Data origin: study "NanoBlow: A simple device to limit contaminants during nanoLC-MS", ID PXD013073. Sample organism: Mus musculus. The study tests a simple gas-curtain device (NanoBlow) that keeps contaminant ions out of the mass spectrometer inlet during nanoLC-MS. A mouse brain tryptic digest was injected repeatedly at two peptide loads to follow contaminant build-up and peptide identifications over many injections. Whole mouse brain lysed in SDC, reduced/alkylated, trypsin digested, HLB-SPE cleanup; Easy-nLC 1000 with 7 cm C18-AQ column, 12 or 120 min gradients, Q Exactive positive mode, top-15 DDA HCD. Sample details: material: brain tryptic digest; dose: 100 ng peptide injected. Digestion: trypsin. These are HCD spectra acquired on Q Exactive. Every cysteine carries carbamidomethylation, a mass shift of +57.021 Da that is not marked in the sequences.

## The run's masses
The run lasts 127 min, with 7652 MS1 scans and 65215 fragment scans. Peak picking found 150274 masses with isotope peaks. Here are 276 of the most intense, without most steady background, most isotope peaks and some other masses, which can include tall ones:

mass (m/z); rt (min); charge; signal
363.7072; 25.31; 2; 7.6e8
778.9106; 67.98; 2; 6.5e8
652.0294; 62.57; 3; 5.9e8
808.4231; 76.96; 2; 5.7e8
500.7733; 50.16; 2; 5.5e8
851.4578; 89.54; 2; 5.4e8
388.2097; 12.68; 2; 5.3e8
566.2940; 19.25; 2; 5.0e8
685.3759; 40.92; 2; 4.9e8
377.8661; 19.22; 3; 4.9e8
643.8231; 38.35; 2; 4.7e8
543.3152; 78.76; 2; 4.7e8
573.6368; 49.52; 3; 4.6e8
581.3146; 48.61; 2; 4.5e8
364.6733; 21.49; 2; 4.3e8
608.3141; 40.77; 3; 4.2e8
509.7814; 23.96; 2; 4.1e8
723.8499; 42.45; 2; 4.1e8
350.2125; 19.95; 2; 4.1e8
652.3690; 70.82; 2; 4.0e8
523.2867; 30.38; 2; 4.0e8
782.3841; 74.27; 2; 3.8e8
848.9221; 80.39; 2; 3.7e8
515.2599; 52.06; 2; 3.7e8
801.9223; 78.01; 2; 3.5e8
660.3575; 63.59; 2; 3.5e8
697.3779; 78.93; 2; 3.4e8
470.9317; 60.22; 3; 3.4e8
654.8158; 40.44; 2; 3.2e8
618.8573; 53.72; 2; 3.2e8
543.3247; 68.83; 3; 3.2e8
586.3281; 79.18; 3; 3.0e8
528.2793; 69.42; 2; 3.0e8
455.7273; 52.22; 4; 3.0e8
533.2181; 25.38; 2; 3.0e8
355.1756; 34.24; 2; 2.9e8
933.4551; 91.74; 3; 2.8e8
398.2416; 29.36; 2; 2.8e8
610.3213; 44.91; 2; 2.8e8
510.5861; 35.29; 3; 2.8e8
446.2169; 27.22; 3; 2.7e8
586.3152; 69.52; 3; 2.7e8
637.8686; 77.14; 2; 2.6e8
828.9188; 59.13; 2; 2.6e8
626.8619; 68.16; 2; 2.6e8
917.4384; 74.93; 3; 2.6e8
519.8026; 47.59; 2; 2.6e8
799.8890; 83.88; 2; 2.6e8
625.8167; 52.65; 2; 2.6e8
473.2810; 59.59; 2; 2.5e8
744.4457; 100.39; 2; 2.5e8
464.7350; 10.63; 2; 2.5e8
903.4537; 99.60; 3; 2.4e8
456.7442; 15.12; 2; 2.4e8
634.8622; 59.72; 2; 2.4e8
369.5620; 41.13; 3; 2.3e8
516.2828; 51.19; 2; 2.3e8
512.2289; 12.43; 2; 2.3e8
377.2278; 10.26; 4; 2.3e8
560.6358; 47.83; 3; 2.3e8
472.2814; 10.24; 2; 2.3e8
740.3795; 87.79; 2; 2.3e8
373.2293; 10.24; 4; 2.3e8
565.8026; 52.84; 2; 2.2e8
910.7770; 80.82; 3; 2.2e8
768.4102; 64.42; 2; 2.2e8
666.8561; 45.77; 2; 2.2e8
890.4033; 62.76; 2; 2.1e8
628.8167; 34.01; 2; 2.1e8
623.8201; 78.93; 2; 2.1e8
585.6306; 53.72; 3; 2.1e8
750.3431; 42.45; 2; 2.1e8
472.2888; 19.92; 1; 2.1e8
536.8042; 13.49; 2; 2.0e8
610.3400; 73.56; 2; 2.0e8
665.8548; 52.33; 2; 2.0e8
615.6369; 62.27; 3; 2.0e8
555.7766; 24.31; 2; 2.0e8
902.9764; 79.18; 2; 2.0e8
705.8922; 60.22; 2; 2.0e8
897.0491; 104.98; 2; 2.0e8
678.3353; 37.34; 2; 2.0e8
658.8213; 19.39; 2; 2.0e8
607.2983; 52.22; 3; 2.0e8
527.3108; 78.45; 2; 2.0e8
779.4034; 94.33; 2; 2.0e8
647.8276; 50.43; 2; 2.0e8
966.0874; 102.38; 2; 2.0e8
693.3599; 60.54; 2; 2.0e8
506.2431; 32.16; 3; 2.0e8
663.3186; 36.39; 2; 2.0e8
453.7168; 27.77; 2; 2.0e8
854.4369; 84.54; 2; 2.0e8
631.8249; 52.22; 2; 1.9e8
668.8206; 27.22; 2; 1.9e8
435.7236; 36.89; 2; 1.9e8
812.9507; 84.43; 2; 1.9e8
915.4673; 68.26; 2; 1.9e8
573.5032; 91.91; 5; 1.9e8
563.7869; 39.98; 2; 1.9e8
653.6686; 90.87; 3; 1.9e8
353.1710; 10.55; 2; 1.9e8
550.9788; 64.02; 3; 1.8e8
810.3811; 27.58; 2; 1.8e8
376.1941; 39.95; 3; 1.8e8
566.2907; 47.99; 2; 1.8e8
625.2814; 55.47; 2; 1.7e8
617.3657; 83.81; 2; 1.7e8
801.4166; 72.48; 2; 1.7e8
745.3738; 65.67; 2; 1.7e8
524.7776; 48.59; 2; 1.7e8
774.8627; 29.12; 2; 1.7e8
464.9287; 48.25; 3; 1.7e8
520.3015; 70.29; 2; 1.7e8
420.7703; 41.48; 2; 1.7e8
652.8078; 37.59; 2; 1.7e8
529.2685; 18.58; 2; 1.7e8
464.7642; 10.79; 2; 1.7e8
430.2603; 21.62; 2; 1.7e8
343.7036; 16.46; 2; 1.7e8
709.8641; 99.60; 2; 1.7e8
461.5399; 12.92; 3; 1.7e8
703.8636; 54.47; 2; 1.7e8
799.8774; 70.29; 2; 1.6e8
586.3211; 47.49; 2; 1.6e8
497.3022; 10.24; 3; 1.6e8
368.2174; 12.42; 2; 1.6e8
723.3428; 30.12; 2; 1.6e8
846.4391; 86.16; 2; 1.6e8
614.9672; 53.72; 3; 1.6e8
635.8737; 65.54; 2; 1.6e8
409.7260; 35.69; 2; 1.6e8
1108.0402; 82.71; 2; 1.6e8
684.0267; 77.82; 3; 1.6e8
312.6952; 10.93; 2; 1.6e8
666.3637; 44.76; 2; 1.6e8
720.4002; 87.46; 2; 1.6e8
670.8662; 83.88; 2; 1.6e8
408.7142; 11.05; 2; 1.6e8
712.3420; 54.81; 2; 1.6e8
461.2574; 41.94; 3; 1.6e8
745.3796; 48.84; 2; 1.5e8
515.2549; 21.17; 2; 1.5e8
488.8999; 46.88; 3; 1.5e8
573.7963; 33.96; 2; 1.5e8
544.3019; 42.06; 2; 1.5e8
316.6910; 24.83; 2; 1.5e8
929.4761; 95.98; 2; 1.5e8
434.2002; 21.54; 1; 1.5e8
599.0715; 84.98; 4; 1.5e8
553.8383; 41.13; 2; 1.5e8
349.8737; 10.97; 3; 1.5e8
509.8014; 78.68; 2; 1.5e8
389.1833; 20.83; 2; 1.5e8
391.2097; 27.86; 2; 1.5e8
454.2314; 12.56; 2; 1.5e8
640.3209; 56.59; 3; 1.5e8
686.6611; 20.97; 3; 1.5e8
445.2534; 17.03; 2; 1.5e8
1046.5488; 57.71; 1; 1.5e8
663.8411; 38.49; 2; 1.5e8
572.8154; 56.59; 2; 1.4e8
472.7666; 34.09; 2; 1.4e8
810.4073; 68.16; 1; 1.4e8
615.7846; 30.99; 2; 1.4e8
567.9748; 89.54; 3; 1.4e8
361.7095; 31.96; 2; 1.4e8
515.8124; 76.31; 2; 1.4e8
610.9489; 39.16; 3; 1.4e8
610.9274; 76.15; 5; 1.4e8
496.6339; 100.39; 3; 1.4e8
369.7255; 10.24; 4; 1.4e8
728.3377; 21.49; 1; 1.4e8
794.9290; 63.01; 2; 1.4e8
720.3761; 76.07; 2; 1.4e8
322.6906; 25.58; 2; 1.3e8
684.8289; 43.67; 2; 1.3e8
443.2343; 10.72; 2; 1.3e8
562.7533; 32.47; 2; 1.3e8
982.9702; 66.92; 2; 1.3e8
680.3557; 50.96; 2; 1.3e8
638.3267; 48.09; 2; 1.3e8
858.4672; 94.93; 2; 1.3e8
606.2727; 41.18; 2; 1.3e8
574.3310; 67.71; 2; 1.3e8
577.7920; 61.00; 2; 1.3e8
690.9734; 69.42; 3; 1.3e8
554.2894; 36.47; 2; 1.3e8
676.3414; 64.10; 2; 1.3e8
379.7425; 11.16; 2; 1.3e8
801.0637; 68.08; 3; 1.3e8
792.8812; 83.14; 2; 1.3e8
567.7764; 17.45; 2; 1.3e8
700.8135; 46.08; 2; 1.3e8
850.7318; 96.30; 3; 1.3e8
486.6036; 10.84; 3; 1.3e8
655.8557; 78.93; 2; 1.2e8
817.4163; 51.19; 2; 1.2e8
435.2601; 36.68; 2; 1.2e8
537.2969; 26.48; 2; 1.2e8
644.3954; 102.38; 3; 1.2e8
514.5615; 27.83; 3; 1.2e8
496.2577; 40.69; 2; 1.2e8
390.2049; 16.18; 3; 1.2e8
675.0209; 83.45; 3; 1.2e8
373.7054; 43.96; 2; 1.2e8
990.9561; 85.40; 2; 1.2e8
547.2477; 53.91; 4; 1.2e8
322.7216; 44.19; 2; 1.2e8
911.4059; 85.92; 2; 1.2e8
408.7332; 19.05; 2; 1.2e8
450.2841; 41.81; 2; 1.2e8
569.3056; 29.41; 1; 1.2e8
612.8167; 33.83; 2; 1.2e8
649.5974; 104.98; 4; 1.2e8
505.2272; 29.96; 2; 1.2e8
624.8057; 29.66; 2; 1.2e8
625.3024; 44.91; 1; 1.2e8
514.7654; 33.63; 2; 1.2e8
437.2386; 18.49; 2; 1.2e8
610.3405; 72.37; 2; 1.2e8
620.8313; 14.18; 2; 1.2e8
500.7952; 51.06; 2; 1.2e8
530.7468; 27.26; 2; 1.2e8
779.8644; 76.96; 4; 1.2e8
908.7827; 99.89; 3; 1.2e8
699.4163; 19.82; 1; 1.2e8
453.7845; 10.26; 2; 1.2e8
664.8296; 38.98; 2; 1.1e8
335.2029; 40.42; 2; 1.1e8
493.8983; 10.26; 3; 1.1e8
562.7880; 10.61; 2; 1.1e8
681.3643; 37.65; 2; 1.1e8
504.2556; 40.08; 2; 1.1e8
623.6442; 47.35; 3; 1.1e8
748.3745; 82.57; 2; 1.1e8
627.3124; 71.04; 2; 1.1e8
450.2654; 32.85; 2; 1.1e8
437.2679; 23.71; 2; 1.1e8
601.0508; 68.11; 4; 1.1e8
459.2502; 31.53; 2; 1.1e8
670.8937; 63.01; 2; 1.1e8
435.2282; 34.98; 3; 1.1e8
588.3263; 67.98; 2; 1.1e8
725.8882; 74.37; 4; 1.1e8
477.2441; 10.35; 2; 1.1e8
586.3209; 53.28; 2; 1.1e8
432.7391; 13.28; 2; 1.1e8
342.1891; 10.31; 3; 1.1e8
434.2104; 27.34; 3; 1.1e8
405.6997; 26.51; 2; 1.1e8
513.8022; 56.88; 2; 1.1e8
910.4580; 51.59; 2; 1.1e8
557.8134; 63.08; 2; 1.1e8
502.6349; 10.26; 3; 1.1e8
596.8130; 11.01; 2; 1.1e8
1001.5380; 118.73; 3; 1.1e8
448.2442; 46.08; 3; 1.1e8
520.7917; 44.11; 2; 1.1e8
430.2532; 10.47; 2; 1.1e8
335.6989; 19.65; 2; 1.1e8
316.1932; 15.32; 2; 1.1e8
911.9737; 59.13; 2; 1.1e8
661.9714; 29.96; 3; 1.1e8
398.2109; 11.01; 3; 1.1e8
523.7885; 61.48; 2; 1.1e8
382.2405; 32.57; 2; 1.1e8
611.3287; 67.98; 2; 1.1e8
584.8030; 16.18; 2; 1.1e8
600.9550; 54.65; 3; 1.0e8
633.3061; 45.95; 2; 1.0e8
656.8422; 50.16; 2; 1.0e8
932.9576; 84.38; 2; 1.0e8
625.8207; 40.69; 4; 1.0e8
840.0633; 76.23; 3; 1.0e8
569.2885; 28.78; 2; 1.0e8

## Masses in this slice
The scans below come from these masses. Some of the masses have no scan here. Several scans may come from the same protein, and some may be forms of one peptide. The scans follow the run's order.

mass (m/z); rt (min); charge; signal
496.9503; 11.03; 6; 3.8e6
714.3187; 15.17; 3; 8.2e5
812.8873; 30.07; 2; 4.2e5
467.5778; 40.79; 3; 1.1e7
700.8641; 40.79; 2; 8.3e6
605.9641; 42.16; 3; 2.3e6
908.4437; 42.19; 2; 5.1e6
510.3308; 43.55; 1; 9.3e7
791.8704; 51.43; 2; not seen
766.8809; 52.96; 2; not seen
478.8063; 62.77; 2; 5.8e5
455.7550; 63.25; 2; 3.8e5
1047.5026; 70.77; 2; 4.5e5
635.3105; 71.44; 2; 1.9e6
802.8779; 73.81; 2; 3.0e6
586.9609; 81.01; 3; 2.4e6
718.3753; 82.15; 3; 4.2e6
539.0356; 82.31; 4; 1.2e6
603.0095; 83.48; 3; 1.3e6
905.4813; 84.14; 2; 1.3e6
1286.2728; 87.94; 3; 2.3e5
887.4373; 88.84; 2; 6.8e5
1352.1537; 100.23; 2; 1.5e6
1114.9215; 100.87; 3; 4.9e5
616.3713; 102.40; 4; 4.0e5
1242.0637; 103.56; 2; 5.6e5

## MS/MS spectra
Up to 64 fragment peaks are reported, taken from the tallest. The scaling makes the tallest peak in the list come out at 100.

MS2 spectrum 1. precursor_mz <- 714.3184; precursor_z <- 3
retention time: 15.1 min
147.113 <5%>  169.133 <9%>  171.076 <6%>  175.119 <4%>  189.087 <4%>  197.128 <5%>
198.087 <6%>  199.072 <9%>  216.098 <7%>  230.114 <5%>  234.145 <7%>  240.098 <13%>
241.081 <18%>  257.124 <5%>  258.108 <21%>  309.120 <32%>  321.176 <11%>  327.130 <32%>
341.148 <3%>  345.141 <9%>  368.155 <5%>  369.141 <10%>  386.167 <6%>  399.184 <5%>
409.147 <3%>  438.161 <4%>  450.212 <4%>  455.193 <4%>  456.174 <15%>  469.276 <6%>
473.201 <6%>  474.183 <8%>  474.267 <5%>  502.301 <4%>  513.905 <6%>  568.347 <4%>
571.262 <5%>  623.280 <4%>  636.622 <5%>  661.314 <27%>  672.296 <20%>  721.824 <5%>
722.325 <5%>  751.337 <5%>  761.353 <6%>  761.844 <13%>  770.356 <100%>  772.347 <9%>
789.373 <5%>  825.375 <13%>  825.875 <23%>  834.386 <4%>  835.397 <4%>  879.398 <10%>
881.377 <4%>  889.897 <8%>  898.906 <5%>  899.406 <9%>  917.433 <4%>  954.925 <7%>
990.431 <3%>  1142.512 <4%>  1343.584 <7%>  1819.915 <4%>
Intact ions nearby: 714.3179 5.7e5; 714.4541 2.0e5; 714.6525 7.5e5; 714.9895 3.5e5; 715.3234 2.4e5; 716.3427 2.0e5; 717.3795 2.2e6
Proposed peptides:
1. ESQEQPVSDSHQQPNESSK - 98%
Assigned peaks:
147.113 → y1
234.145 → y2
321.176 → y3
661.314 → y6
789.373 → y7
917.433 → y8
571.262 → y10++
1343.584 → y12
672.296 → y12++
721.824 → y13++
770.356 → y14++
834.386 → y15++
898.906 → y16++
345.141 → b3
474.183 → b4
772.347 → y7-NH3
761.353 → y14-H2O++
761.844 → y14-NH3++
825.375 → y15-H2O++
825.875 → y15-NH3++
889.897 → y16-H2O++
199.072 → b2-H2O
327.130 → b3-H2O
456.174 → b4-H2O
189.087 → a2
169.133 → int PV-CO
197.128 → int PV
198.087 → int SQ-H2O
216.098 → int SQ
230.114 → int QE-CO
240.098 → int QE-H2O
257.124 → int QQ
258.108 → int QE
341.148 → int PNE
368.155 → int QEQ-H2O
386.167 → int QEQ
473.201 → int SQEQ
623.280 → int PVSDSH
722.325 → y13++ M+1
899.406 → y16++ M+1

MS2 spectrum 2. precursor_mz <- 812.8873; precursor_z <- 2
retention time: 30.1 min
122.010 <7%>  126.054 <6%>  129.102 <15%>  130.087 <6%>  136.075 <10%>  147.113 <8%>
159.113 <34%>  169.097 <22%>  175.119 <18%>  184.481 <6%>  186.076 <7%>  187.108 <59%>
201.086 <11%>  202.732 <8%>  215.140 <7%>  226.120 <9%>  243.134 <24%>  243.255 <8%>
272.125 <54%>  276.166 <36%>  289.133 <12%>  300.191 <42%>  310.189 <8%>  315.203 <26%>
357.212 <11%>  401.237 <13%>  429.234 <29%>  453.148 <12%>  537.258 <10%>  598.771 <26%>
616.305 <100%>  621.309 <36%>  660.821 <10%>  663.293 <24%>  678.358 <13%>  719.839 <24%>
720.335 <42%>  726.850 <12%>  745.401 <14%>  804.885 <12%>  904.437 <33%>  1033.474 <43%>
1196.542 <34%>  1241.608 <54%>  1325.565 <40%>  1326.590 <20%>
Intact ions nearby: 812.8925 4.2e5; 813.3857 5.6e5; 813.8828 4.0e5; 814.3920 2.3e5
Proposed peptides:
1. SVIEYECKPNETR - 99%
Assigned peaks:
175.119 → y1
276.166 → y2
616.305 → y5
904.437 → y7
1033.474 → y8
1196.542 → y9
598.771 → y9++
663.293 → y10++
719.839 → y11++
187.108 → b2
300.191 → b3
429.234 → b4
169.097 → b2-H2O
159.113 → a2
401.237 → a4
215.140 → int IE-CO
243.134 → int IE
289.133 → int CK
136.075 → Imm-Y
720.335 → y11++ M+1

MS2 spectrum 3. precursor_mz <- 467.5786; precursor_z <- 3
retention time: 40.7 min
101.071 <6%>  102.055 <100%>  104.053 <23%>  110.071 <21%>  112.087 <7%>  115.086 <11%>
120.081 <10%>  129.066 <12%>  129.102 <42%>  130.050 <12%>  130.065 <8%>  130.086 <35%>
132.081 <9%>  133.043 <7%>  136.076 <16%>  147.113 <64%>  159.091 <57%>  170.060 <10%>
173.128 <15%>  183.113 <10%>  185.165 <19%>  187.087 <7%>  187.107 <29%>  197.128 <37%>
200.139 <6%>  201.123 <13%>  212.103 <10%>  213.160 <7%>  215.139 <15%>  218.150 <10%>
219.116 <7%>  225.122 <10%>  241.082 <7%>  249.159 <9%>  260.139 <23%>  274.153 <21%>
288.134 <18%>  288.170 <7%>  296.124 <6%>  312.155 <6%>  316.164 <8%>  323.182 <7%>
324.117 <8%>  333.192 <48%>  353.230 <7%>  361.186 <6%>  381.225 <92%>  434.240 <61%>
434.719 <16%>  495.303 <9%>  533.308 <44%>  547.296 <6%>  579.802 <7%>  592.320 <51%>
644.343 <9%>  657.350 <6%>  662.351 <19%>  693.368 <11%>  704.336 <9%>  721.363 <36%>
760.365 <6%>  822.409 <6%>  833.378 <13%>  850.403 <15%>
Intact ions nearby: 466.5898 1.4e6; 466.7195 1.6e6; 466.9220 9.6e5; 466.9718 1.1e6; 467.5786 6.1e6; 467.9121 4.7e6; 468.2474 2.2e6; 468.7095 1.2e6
Proposed peptides:
1. ELRPNEEVTWK - 99%
Assigned peaks:
147.113 → y1
333.192 → y2
434.240 → y3
533.308 → y4
662.351 → y5
579.802 → y9++
129.102 → y1-H2O
130.086 → y1-NH3
316.164 → y2-NH3
644.343 → y5-H2O
225.122 → b2-H2O
381.225 → b3-H2O
592.320 → b5-H2O
721.363 → b6-H2O
361.186 → b6-H2O++
850.403 → b7-H2O
102.055 → a1
215.139 → a2
173.128 → int VT-CO
183.113 → int VT-H2O
201.123 → int VT
212.103 → int PN
260.139 → int TW-CO
288.134 → int TW
112.087 → Imm-R-NH3
159.091 → Imm-W

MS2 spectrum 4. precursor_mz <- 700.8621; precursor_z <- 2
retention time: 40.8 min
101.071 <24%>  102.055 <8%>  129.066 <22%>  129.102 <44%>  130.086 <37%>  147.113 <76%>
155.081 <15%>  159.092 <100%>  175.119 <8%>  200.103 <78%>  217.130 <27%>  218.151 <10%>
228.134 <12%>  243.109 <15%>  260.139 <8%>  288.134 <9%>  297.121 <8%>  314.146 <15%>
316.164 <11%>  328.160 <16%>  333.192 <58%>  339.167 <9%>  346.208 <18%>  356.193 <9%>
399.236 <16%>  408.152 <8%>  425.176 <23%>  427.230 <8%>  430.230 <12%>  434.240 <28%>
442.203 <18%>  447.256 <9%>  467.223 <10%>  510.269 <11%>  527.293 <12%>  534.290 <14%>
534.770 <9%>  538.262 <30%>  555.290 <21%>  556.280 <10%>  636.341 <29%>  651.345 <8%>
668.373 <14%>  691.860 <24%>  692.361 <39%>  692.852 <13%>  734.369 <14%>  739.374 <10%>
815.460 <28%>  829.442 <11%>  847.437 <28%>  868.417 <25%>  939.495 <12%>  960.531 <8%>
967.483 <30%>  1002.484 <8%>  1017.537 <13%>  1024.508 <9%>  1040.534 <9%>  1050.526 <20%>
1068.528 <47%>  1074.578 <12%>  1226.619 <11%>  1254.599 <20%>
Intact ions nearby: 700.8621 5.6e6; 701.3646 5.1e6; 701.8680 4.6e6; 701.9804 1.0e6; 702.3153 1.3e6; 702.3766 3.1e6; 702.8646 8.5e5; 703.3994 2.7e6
Same neutral mass as scan 3, in a different charge state and at about the same time. Shared peaks include that scan's y1, y2 and y3.
Proposed peptides:
1. ELRPNEEVTWK - 99%
Assigned peaks:
147.113 → y1
333.192 → y2
434.240 → y3
1002.484 → y8
636.341 → y10++
399.236 → b3
739.374 → b6
868.417 → b7
967.483 → b8
1068.528 → b9
534.770 → b9++
129.102 → y1-H2O
130.086 → y1-NH3
316.164 → y2-NH3
1050.526 → b9-H2O
102.055 → a1
939.495 → a8
1040.534 → a9
691.860 → precursor-H2O++
260.139 → int TW-CO
288.134 → int TW
159.092 → Imm-W
692.361 → precursor-H2O++ M+1

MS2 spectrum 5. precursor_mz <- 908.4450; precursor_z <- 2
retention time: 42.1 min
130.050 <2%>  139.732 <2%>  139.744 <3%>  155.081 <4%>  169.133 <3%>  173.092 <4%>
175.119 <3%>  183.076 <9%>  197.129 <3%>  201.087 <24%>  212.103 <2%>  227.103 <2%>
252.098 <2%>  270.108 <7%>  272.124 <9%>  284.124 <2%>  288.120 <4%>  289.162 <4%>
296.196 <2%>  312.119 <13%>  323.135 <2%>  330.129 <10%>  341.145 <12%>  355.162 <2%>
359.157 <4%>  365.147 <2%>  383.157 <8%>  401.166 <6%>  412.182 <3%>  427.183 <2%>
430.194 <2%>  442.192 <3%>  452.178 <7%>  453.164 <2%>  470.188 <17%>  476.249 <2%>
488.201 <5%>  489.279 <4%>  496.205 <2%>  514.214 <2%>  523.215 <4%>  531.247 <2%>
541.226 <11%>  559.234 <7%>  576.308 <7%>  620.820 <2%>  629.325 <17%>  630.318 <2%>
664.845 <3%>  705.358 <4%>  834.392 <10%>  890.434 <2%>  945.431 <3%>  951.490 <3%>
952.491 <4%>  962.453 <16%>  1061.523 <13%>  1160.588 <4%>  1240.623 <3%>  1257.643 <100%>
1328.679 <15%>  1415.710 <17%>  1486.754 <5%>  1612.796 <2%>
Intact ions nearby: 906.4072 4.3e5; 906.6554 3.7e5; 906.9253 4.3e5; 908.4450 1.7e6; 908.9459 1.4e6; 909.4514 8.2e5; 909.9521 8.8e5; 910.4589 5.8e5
Proposed peptides:
1. EAEASAPVVQEESSINR - 99%
Assigned peaks:
175.119 → y1
289.162 → y2
489.279 → y4
576.308 → y5
705.358 → y6
834.392 → y7
962.453 → y8
1061.523 → y9
1160.588 → y10
1257.643 → y11
629.325 → y11++
1328.679 → y12
664.845 → y12++
1415.710 → y13
1486.754 → y14
201.087 → b2
330.129 → b3
401.166 → b4
488.201 → b5
559.234 → b6
945.431 → y8-NH3
1240.623 → y11-NH3
183.076 → b2-H2O
312.119 → b3-H2O
383.157 → b4-H2O
470.188 → b5-H2O
541.226 → b6-H2O
173.092 → a2
169.133 → int PV-CO
197.129 → int PV
270.108 → int EAS-H2O
272.124 → int AEA
288.120 → int EAS
296.196 → int PVV
359.157 → int AEAS

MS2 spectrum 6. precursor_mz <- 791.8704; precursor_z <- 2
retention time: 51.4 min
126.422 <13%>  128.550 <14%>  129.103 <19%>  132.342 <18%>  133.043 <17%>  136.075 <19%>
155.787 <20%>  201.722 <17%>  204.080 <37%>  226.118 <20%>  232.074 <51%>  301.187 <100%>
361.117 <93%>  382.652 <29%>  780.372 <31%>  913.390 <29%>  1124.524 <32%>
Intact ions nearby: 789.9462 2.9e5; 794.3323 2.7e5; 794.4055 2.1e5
Proposed peptides:
1. CAEVTLEGQMYPGK - 90%
Assigned peaks:
301.187 → y3
780.372 → y7
232.074 → b2
361.117 → b3
129.103 → y1-H2O
133.043 → a1
204.080 → a2
136.075 → Imm-Y

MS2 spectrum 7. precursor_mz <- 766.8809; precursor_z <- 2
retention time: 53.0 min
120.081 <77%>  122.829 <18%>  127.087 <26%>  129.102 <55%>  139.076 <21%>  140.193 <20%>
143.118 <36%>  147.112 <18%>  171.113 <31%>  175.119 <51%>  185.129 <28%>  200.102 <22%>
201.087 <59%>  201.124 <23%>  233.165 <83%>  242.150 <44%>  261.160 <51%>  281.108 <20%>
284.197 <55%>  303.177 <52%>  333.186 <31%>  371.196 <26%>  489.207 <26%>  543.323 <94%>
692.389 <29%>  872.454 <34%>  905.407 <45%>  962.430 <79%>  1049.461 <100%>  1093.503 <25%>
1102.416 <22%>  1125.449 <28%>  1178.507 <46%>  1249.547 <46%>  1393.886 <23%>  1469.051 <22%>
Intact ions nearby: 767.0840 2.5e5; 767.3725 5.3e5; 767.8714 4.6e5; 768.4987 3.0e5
Proposed peptides:
1. LGIAESGSCDPLGTR - 99%
Assigned peaks:
175.119 → y1
333.186 → y3
543.323 → y5
905.407 → y8
962.430 → y9
1049.461 → y10
1178.507 → y11
1249.547 → y12
171.113 → b2
284.197 → b3
143.118 → a2
185.129 → int IA
201.087 → int AE
242.150 → int GIA

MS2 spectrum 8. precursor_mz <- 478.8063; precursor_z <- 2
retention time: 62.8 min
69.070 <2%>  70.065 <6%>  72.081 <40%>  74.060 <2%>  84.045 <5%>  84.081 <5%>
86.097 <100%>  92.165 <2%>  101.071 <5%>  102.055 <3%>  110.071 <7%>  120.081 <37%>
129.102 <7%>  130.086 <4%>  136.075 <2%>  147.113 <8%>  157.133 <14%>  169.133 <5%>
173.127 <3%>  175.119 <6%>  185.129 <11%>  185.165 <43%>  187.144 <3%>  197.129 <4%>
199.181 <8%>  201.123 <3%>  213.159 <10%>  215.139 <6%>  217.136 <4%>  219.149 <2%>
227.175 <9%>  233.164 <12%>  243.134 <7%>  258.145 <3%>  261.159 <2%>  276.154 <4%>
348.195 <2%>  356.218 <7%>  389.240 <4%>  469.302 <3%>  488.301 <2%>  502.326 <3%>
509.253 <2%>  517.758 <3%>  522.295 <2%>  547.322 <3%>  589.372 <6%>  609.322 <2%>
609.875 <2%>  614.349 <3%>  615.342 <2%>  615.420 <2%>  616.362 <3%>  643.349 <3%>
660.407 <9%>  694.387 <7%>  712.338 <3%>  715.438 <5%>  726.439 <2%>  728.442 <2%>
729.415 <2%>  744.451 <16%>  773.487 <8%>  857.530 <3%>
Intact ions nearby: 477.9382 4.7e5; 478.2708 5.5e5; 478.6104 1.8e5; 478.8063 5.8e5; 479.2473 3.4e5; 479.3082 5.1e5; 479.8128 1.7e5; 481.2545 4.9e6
Proposed peptides:
1. VIEILIEK - 98%
Assigned peaks:
147.113 → y1
276.154 → y2
389.240 → y3
502.326 → y4
615.420 → y5
744.451 → y6
857.530 → y7
213.159 → b2
129.102 → y1-H2O
130.086 → y1-NH3
258.145 → y2-H2O
726.439 → y6-H2O
185.165 → a2
199.181 → int IL-CO
215.139 → int IE-CO
227.175 → int IL
243.134 → int IE
356.218 → int IEI
469.302 → int IEIL
72.081 → Imm-V
84.045 → Imm-E-H2O
84.081 → Imm-K-NH3
86.097 → Imm-L/I
102.055 → Imm-E

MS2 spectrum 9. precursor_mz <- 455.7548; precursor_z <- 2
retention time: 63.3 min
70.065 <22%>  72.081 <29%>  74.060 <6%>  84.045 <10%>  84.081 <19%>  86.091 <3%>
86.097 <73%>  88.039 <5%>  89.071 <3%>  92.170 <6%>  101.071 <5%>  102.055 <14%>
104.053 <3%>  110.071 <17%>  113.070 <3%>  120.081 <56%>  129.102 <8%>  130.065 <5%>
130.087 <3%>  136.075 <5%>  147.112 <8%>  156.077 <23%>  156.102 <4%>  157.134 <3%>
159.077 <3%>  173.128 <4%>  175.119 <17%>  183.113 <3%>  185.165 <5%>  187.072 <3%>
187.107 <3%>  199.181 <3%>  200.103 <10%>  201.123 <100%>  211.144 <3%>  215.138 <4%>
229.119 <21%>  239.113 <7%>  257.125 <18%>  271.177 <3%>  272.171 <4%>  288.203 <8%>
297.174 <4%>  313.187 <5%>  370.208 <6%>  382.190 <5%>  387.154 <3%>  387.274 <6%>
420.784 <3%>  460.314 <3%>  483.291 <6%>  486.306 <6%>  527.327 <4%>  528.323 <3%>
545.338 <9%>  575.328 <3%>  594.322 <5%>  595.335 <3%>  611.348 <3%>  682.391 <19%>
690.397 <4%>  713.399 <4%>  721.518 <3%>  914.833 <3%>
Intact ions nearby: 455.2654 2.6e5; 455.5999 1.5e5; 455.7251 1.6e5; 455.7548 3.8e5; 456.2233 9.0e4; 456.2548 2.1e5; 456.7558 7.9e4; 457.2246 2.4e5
Proposed peptides:
1. DIAQLLTH - 99%
Assigned peaks:
156.077 → y1
257.125 → y2
370.208 → y3
483.291 → y4
611.348 → y5
682.391 → y6
229.119 → b2
239.113 → y2-H2O
594.322 → y5-NH3
297.174 → y5-H2O++
88.039 → a1
201.123 → a2
200.103 → int AQ
215.138 → int LT
313.187 → int IAQ
74.060 → Imm-T
84.045 → Imm-Q-NH3
86.097 → Imm-L/I
101.071 → Imm-Q
110.071 → Imm-H

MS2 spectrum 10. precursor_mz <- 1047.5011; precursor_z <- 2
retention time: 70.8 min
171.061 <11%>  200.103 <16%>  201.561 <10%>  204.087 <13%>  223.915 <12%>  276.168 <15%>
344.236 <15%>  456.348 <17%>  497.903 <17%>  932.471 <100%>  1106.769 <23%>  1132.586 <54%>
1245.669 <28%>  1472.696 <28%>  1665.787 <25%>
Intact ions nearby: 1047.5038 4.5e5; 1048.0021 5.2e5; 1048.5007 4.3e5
Proposed peptides:
1. AQSAACMEISLPVTTEETR - 90%
Assigned peaks:
276.168 → y2
932.471 → y8
1132.586 → y10
1245.669 → y11
1665.787 → y14
200.103 → b2

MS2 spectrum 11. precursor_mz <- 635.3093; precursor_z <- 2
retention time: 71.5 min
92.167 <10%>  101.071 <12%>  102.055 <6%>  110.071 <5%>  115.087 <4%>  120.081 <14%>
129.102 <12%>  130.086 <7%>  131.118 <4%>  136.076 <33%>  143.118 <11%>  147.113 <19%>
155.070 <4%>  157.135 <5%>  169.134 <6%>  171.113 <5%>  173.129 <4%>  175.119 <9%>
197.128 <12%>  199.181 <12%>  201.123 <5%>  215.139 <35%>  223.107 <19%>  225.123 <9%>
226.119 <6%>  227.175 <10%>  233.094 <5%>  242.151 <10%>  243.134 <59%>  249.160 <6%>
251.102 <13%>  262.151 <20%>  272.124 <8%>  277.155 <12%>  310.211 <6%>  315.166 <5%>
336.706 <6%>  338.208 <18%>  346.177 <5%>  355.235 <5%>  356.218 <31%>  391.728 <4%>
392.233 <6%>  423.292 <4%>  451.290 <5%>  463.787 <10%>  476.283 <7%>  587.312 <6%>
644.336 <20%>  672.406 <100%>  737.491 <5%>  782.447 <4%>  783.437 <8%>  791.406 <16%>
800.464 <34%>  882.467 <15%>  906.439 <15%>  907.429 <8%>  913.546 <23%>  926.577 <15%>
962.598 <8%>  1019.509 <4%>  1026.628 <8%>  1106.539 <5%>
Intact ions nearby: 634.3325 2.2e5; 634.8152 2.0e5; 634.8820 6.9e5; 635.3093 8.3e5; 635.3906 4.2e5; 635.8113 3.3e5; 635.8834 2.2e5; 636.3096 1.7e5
Proposed peptides:
1. YSLDFGPLDSR - 99%
Assigned peaks:
175.119 → y1
262.151 → y2
587.312 → y5
644.336 → y6
791.406 → y7
906.439 → y8
1019.509 → y9
1106.539 → y10
251.102 → b2
233.094 → b2-H2O
346.177 → b3-H2O
223.107 → a2
120.081 → Imm-F
136.076 → Imm-Y
Looks chimeric with: ELLLQPVTISR, charge 2, m/z 634.88; its peaks: b2 243.134, b3 356.218, y4 476.283, y6 672.406, y7 800.464, y8 913.546, y9 1026.628

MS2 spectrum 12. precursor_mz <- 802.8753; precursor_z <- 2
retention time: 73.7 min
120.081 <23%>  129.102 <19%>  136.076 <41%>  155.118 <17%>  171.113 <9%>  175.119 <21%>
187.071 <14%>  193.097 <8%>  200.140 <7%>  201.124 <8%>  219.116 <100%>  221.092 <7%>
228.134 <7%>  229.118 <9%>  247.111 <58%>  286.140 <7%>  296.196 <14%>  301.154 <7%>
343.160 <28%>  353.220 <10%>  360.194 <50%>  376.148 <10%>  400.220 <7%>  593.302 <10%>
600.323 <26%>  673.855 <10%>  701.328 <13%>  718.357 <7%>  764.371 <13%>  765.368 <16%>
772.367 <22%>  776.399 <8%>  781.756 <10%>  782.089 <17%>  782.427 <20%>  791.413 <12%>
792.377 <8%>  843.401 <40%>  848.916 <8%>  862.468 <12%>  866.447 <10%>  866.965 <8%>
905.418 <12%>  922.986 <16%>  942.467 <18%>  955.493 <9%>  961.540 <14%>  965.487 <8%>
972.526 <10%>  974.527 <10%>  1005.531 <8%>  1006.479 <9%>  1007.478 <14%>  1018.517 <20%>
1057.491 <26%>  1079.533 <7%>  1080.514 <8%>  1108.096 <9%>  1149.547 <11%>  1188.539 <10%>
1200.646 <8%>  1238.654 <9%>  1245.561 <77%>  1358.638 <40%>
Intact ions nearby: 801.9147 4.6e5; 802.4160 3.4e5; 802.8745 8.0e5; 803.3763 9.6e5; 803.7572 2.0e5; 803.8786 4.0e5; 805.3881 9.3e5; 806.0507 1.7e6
Proposed peptides:
1. M[+15.9949]VIGMDVAASEFYR - 99%
Assigned peaks:
175.119 → y1
701.328 → y5
772.367 → y6
843.401 → y7
942.467 → y8
1057.491 → y9
1188.539 → y10
1245.561 → y11
1358.638 → y12
247.111 → b2
360.194 → b3
296.196 → b3-CH4SO
353.220 → b4-CH4SO
219.116 → a2
171.113 → int IG
286.140 → int DVA
120.081 → Imm-F
136.076 → Imm-Y

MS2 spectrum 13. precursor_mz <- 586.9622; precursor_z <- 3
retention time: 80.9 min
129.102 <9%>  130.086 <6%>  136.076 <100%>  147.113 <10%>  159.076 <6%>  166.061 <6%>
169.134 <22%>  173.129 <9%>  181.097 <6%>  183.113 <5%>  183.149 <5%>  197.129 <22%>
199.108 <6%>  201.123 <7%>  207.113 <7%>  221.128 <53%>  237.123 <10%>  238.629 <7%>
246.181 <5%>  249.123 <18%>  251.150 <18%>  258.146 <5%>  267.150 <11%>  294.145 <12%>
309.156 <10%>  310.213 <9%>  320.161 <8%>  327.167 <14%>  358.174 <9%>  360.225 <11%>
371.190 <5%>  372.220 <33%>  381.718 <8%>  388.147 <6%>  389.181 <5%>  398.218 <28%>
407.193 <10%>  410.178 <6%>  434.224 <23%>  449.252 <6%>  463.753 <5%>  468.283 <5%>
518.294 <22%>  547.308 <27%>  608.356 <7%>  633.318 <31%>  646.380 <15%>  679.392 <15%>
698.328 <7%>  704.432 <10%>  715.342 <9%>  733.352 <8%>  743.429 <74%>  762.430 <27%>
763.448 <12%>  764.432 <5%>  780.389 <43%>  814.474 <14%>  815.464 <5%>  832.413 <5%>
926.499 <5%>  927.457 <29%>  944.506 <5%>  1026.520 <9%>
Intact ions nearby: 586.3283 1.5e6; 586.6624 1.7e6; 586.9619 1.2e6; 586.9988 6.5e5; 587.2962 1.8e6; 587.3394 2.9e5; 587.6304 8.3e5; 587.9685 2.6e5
Proposed peptides:
1. TFASPTQVFFDSANVK - 99%
Assigned peaks:
147.113 → y1
246.181 → y2
360.225 → y3
518.294 → y5
633.318 → y6
780.389 → y7
927.457 → y8
1026.520 → y9
249.123 → b2
320.161 → b3
407.193 → b4
733.352 → b7
832.413 → b8
129.102 → y1-H2O
130.086 → y1-NH3
389.181 → b4-H2O
715.342 → b7-H2O
221.128 → a2
309.156 → int PTQ-H2O
327.167 → int PTQ
388.147 → int DSAN

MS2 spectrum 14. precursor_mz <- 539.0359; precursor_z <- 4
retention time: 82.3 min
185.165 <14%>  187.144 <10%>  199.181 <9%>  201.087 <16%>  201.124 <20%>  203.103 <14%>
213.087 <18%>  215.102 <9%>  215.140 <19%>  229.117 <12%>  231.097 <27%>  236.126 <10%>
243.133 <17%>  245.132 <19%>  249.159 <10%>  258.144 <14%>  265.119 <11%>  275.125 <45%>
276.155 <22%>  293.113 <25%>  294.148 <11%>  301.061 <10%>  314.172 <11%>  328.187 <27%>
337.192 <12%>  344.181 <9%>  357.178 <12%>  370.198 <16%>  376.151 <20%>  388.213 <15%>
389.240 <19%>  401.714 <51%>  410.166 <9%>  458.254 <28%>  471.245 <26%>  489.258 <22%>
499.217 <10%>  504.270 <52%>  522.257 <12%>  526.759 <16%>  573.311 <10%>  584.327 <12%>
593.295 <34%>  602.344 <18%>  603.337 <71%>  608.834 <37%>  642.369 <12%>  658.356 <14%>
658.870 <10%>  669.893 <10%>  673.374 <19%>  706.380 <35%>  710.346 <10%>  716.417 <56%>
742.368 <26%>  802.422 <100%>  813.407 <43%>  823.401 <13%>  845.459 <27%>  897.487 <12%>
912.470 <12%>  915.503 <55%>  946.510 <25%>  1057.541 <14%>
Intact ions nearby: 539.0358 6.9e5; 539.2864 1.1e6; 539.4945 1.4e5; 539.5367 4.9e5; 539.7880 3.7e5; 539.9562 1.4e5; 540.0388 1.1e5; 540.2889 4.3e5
Proposed peptides:
1. HHITIAEIYETELVDIEK - 99%
Assigned peaks:
276.155 → y2
389.240 → y3
504.270 → y4
603.337 → y5
716.417 → y6
845.459 → y7
946.510 → y8
275.125 → b2
388.213 → b3
489.258 → b4
245.132 → b4++
602.344 → b5
673.374 → b6
337.192 → b6++
802.422 → b7
401.714 → b7++
915.503 → b8
458.254 → b8++
258.144 → y2-H2O
1057.541 → y9-H2O
370.198 → b3-H2O
471.245 → b4-H2O
236.126 → b4-H2O++
584.327 → b5-H2O
328.187 → b6-H2O++
897.487 → b8-H2O
710.346 → b12-H2O++
187.144 → int IT-CO
201.087 → int AE
201.124 → int DI-CO
203.103 → int ET-CO
213.087 → int ET-H2O
215.102 → int VD
215.140 → int IT
229.117 → int DI
231.097 → int ET
243.133 → int EI
265.119 → int YE-CO
293.113 → int YE
314.172 → int IAE
344.181 → int TEL

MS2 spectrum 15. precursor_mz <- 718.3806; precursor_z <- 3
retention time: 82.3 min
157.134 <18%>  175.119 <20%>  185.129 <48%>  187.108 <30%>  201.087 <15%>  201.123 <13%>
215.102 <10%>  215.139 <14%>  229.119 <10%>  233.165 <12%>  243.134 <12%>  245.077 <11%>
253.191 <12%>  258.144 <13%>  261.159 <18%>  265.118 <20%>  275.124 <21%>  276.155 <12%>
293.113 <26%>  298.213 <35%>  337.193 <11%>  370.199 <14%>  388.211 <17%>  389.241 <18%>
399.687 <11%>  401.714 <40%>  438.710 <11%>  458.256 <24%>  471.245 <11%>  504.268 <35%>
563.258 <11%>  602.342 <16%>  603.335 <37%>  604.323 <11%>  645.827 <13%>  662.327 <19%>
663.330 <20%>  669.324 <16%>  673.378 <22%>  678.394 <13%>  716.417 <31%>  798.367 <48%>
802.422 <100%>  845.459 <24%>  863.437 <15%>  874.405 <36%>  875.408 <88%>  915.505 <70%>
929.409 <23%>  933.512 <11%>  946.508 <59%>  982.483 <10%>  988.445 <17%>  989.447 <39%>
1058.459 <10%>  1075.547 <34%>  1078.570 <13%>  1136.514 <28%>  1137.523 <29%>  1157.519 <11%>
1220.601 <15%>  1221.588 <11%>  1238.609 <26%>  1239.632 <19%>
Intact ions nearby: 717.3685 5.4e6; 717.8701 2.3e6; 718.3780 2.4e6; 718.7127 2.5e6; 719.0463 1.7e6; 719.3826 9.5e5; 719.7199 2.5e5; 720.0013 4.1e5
The same neutral mass as scan 14, in a different charge state and at about the same time. Shared peaks include scan 14's b8++, y2, y3, y4, y5, y6, y7 and y8.
Proposed peptides:
1. HHITIAEIYETELVDIEK - 99%
Assigned peaks:
276.155 → y2
389.241 → y3
504.268 → y4
603.335 → y5
716.417 → y6
845.459 → y7
946.508 → y8
1075.547 → y9
1238.609 → y10
275.124 → b2
388.211 → b3
602.342 → b5
673.378 → b6
337.193 → b6++
802.422 → b7
401.714 → b7++
915.505 → b8
458.256 → b8++
1078.570 → b9
258.144 → y2-H2O
1220.601 → y10-H2O
1221.588 → y10-NH3
370.199 → b3-H2O
471.245 → b4-H2O
645.827 → b11-H2O++
187.108 → int VD-CO
201.087 → int AE
201.123 → int DI-CO
215.102 → int VD
215.139 → int IT
229.119 → int DI
243.134 → int EI
265.118 → int YE-CO
293.113 → int YE
Looks chimeric with: LALFNPDVSWDR, charge 2, m/z 716.87; its peaks: y1 175.119, b2 185.129, b3 298.213, y4 563.258, y5 662.327, y7 874.405, y8 988.445

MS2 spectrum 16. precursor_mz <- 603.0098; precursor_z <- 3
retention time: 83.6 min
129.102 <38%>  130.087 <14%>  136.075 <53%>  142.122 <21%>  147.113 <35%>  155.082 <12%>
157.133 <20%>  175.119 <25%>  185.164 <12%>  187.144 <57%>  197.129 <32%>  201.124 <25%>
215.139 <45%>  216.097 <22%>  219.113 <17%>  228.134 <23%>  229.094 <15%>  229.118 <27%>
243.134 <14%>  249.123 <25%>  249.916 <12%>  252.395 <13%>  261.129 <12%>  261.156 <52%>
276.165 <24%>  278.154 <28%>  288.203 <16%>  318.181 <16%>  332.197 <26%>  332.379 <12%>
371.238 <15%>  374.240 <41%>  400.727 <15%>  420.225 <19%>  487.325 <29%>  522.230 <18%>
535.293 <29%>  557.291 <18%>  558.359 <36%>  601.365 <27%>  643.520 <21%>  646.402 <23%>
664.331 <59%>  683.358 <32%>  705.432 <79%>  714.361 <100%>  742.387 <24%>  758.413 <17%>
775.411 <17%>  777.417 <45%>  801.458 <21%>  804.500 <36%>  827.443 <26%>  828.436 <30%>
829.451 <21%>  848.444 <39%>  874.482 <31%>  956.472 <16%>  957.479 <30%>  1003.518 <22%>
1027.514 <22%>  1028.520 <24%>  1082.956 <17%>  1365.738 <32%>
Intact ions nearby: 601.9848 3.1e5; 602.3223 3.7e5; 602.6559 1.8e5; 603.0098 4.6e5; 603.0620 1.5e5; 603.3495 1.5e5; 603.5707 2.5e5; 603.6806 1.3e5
Proposed peptides:
1. KYQILNNEVFAILNK - 99%
Assigned peaks:
147.113 → y1
261.156 → y2
374.240 → y3
487.325 → y4
558.359 → y5
705.432 → y6
804.500 → y7
420.225 → b3
646.402 → b5
874.482 → b7
1003.518 → b8
129.102 → y1-H2O
130.087 → y1-NH3
318.181 → int VFA
332.197 → int FAI
136.075 → Imm-Y
Looks chimeric with: TIRPMDIEAIEASVMK, charge 3, m/z 601.98; its peaks: b2 215.139, y2 278.154, b3 371.238, y5 535.293, y6 664.331, b6 714.361, y7 777.417, b7 827.443

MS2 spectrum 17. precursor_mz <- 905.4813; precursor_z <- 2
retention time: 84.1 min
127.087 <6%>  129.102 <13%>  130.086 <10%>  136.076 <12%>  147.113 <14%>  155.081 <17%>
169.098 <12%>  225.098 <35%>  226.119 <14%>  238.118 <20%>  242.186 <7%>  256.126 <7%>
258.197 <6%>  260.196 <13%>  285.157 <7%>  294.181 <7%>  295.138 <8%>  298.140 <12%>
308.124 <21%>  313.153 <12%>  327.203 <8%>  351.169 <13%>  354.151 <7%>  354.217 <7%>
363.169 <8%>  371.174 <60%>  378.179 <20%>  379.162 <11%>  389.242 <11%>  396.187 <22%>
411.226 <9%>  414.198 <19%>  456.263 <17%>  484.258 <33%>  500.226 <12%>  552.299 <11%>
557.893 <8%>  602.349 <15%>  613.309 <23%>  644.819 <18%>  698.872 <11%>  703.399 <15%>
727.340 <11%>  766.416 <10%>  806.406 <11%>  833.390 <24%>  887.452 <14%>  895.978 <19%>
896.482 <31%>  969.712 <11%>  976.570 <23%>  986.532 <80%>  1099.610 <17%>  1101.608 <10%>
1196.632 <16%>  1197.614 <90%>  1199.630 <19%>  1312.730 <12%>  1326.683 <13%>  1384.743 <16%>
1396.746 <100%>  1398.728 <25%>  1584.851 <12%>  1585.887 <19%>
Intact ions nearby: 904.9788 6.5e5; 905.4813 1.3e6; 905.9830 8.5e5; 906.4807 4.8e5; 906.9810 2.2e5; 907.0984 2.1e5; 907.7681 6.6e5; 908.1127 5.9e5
Proposed peptides:
1. GPASTPAELPWTNIDLK - 99%
Assigned peaks:
147.113 → y1
260.196 → y2
602.349 → y5
703.399 → y6
986.532 → y8
1099.610 → y9
1396.746 → y12
698.872 → y12++
155.081 → b2
226.119 → b3
313.153 → b4
414.198 → b5
129.102 → y1-H2O
130.086 → y1-NH3
242.186 → y2-H2O
295.138 → b4-H2O
396.187 → b5-H2O
806.406 → b9-H2O
127.087 → a2
285.157 → a4
298.140 → int PAE
411.226 → int PAEL
727.340 → int PWTNID
Looks chimeric with: HSQFIGYPITLYLEK, charge 2, m/z 904.99; its peaks: b2 225.098, y3 389.242, b4 500.226, y4 552.299, b5 613.309, b7 833.390, y8 976.570

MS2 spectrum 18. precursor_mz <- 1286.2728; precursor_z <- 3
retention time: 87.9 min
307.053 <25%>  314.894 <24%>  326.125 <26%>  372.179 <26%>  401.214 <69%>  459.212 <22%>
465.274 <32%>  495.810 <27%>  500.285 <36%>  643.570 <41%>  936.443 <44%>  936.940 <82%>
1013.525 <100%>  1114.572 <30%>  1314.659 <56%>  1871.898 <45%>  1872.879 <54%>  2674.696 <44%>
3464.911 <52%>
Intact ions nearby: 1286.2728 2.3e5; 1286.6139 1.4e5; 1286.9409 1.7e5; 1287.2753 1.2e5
Proposed peptides:
1. EELSPGGLCPLVESTSEEAPCGSGVAETPLSTDVPER - 60%
Assigned peaks:
401.214 → y3
500.285 → y4
1013.525 → y9
1114.572 → y10
1314.659 → y12
1871.898 → y18
936.443 → y18++
372.179 → b3
459.212 → b4
936.940 → y18++ M+1

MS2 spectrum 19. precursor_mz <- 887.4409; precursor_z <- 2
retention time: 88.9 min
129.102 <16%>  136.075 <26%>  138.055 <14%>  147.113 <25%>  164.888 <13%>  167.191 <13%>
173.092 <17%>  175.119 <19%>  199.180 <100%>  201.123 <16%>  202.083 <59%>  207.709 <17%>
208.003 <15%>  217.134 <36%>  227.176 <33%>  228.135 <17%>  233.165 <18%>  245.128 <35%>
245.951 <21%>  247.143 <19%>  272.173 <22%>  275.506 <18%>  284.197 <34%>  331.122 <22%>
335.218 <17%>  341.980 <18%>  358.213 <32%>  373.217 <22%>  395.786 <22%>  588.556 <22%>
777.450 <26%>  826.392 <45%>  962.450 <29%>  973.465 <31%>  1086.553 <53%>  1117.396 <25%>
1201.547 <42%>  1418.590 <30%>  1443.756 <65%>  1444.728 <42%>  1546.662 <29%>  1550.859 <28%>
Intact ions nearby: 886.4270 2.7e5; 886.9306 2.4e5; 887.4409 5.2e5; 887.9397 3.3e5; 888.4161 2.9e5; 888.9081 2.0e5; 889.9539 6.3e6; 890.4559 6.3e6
Proposed peptides:
1. NSEPFIIFSGGLSYDK - 90%
Assigned peaks:
147.113 → y1
826.392 → y8
973.465 → y9
1086.553 → y10
1443.756 → y13
202.083 → b2
331.122 → b3
129.102 → y1-H2O
228.135 → int GGL
358.213 → int PFI
136.075 → Imm-Y

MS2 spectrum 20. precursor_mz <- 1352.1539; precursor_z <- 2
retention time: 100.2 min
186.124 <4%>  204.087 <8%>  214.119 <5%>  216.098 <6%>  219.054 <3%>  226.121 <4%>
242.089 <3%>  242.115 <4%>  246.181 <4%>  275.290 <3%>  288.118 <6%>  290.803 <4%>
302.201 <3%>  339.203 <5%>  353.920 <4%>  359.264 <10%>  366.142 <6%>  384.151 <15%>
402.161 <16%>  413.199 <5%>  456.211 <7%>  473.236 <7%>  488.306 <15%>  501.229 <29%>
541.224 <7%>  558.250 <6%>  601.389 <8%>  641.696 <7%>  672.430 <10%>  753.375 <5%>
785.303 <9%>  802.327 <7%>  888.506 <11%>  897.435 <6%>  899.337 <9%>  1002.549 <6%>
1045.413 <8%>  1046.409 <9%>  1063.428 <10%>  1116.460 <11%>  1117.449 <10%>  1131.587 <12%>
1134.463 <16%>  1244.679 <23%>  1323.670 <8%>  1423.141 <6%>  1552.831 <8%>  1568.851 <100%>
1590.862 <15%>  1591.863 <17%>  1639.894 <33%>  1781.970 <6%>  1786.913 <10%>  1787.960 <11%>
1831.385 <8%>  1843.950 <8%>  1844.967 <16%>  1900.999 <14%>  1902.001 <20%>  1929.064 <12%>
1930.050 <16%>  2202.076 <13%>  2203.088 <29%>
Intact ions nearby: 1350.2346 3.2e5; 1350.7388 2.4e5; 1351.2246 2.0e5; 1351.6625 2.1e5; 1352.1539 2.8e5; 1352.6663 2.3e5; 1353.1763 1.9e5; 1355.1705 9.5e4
Proposed peptides:
1. DATNVGDEGGFAPNILENSEALELVK selected as M+1 - 90%
Assigned peaks:
246.181 → y2
359.264 → y3
488.306 → y4
601.389 → y5
672.430 → y6
888.506 → y8
1002.549 → y9
1131.587 → y10
1244.679 → y11
1568.851 → y14
1639.894 → y15
1843.950 → y17
1900.999 → y18
2202.076 → y21
288.118 → b3
402.161 → b4
501.229 → b5
558.250 → b6
802.327 → b8
1063.428 → b11
1134.463 → b12
384.151 → b4-H2O
541.224 → b6-NH3
785.303 → b8-NH3
899.337 → b10-NH3
1045.413 → b11-H2O
1046.409 → b11-NH3
1116.460 → b12-H2O
1117.449 → b12-NH3
473.236 → a5
186.124 → int NV-CO
214.119 → int NV
216.098 → int TN
1844.967 → y17 M+1
1902.001 → y18 M+1
2203.088 → y21 M+1

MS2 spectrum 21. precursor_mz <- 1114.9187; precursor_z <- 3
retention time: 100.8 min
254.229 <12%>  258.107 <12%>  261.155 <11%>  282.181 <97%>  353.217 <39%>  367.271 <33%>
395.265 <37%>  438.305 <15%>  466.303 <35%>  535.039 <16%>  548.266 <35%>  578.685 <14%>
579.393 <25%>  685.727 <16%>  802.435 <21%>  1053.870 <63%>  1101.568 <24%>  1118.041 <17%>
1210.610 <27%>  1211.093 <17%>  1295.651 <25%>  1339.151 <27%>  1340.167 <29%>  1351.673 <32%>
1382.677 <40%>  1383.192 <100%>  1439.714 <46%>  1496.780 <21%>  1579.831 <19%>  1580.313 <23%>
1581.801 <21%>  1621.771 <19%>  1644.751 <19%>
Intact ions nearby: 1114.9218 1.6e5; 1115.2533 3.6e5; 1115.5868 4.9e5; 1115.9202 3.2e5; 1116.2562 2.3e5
Proposed peptides:
1. IAPALISSGISVVEQEKLDNLM[+15.9949]LELDGTENK - 90%
Assigned peaks:
261.155 → y2
548.266 → y5
1210.610 → y21++
1295.651 → y23++
1339.151 → y24++
1382.677 → y25++
1579.831 → y29++
282.181 → b3
353.217 → b4
466.303 → b5
579.393 → b6
438.305 → a5
395.265 → int PALI

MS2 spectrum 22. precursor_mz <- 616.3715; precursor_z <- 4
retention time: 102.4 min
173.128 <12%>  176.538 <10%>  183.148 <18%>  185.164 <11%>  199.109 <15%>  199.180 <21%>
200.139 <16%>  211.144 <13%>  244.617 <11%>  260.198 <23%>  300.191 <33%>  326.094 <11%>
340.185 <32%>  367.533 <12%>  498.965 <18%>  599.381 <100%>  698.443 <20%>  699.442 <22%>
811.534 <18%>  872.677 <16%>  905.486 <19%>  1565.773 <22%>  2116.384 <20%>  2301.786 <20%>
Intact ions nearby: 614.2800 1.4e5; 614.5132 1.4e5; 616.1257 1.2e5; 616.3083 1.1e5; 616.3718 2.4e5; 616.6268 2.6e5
Proposed peptides:
1. IKPTTLQVENISIGGVLVPLELK selected as M+1 - 35%
2. IKPTTLQVEN[+0.9840]ISIGGVLVPLELK - 20%
The 1 Da shift has two readings: isotope or deamidation.
Assigned peaks for the first candidate:
260.198 → y2
599.381 → y5
300.191 → y5++
698.443 → y6
811.534 → y7
699.442 → y6 M+1

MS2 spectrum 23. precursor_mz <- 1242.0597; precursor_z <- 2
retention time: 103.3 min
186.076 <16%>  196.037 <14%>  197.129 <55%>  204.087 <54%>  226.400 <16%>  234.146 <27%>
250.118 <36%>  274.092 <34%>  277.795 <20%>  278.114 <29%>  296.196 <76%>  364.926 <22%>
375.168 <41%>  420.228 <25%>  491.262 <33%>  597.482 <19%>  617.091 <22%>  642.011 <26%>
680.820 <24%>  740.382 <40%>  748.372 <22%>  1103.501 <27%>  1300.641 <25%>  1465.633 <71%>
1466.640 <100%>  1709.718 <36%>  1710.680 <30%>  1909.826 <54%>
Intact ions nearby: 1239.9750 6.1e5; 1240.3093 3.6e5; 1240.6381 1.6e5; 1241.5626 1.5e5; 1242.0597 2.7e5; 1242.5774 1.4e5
Proposed peptides:
1. NYPVVSIEDPFDQDDWAAWSK selected as M+1 - 75%
Assigned peaks:
234.146 → y2
420.228 → y3
491.262 → y4
748.372 → y6
1465.633 → y12
1709.718 → y14
1909.826 → y16
278.114 → b2
375.168 → b3
250.118 → a2
296.196 → int PVV
1466.640 → y12 M+1

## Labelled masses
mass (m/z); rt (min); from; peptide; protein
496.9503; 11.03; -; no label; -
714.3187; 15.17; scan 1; ESQEQPVSDSHQQPNESSK; Sparcl1
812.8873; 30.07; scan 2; SVIEYECKPNETR; Cnrip1
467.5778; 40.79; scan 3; ELRPNEEVTWK; Ndufb1
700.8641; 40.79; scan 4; ELRPNEEVTWK; Ndufb1
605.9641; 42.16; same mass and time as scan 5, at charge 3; EAEASAPVVQEESSINR; Phf24
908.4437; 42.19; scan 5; EAEASAPVVQEESSINR; Phf24
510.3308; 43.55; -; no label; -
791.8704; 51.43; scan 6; CAEVTLEGQMYPGK; Mesd
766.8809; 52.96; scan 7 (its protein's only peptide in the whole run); LGIAESGSCDPLGTR; Shisa9 (rests on one peptide)
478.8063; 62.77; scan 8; VIEILIEK; Wdr7 (or a close relative)
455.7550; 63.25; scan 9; DIAQLLTH; Scai
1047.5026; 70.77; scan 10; AQSAACMEISLPVTTEETR; Stxbp5l
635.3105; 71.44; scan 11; YSLDFGPLDSR; Adgrl3
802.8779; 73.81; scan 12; M[+15.9949]VIGMDVAASEFYR; Eno2
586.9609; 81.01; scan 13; TFASPTQVFFDSANVK; Atp5f1d
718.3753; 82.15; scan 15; HHITIAEIYETELVDIEK; Napb
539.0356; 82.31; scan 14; HHITIAEIYETELVDIEK; Napb
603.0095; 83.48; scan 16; KYQILNNEVFAILNK; Cyfip2
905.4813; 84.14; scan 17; GPASTPAELPWTNIDLK; Tecpr1
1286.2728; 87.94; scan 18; EELSPGGLCPLVESTSEEAPCGSGVAETPLSTDVPER (uncertain); Cracdl, if the peptide is right
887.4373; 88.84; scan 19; NSEPFIIFSGGLSYDK; Stxbp5l
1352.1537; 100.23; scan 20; DATNVGDEGGFAPNILENSEALELVK selected as M+1; Eno2
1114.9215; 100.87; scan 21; IAPALISSGISVVEQEKLDNLM[+15.9949]LELDGTENK; Eno2
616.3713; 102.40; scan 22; IKPTTLQVENISIGGVLVPLELK selected as M+1 (only a guess); Cnrip1, if the peptide is right
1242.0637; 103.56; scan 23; NYPVVSIEDPFDQDDWAAWSK selected as M+1 (uncertain); Eno2, if the peptide is right

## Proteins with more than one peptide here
- Scans 10 and 19: 2 peptides of Syntaxin-binding protein 5-like (Stxbp5l, Q5DQR4). These scans cover residues 317-332 and 790-808 of its 1185 residues.
- Scans 12, 20 and 21: 3 peptides of Gamma-enolase (Eno2, P17183). These scans cover residues 73-103, 203-228 and 240-253 of its 434 residues. Scan 23 may belong here too.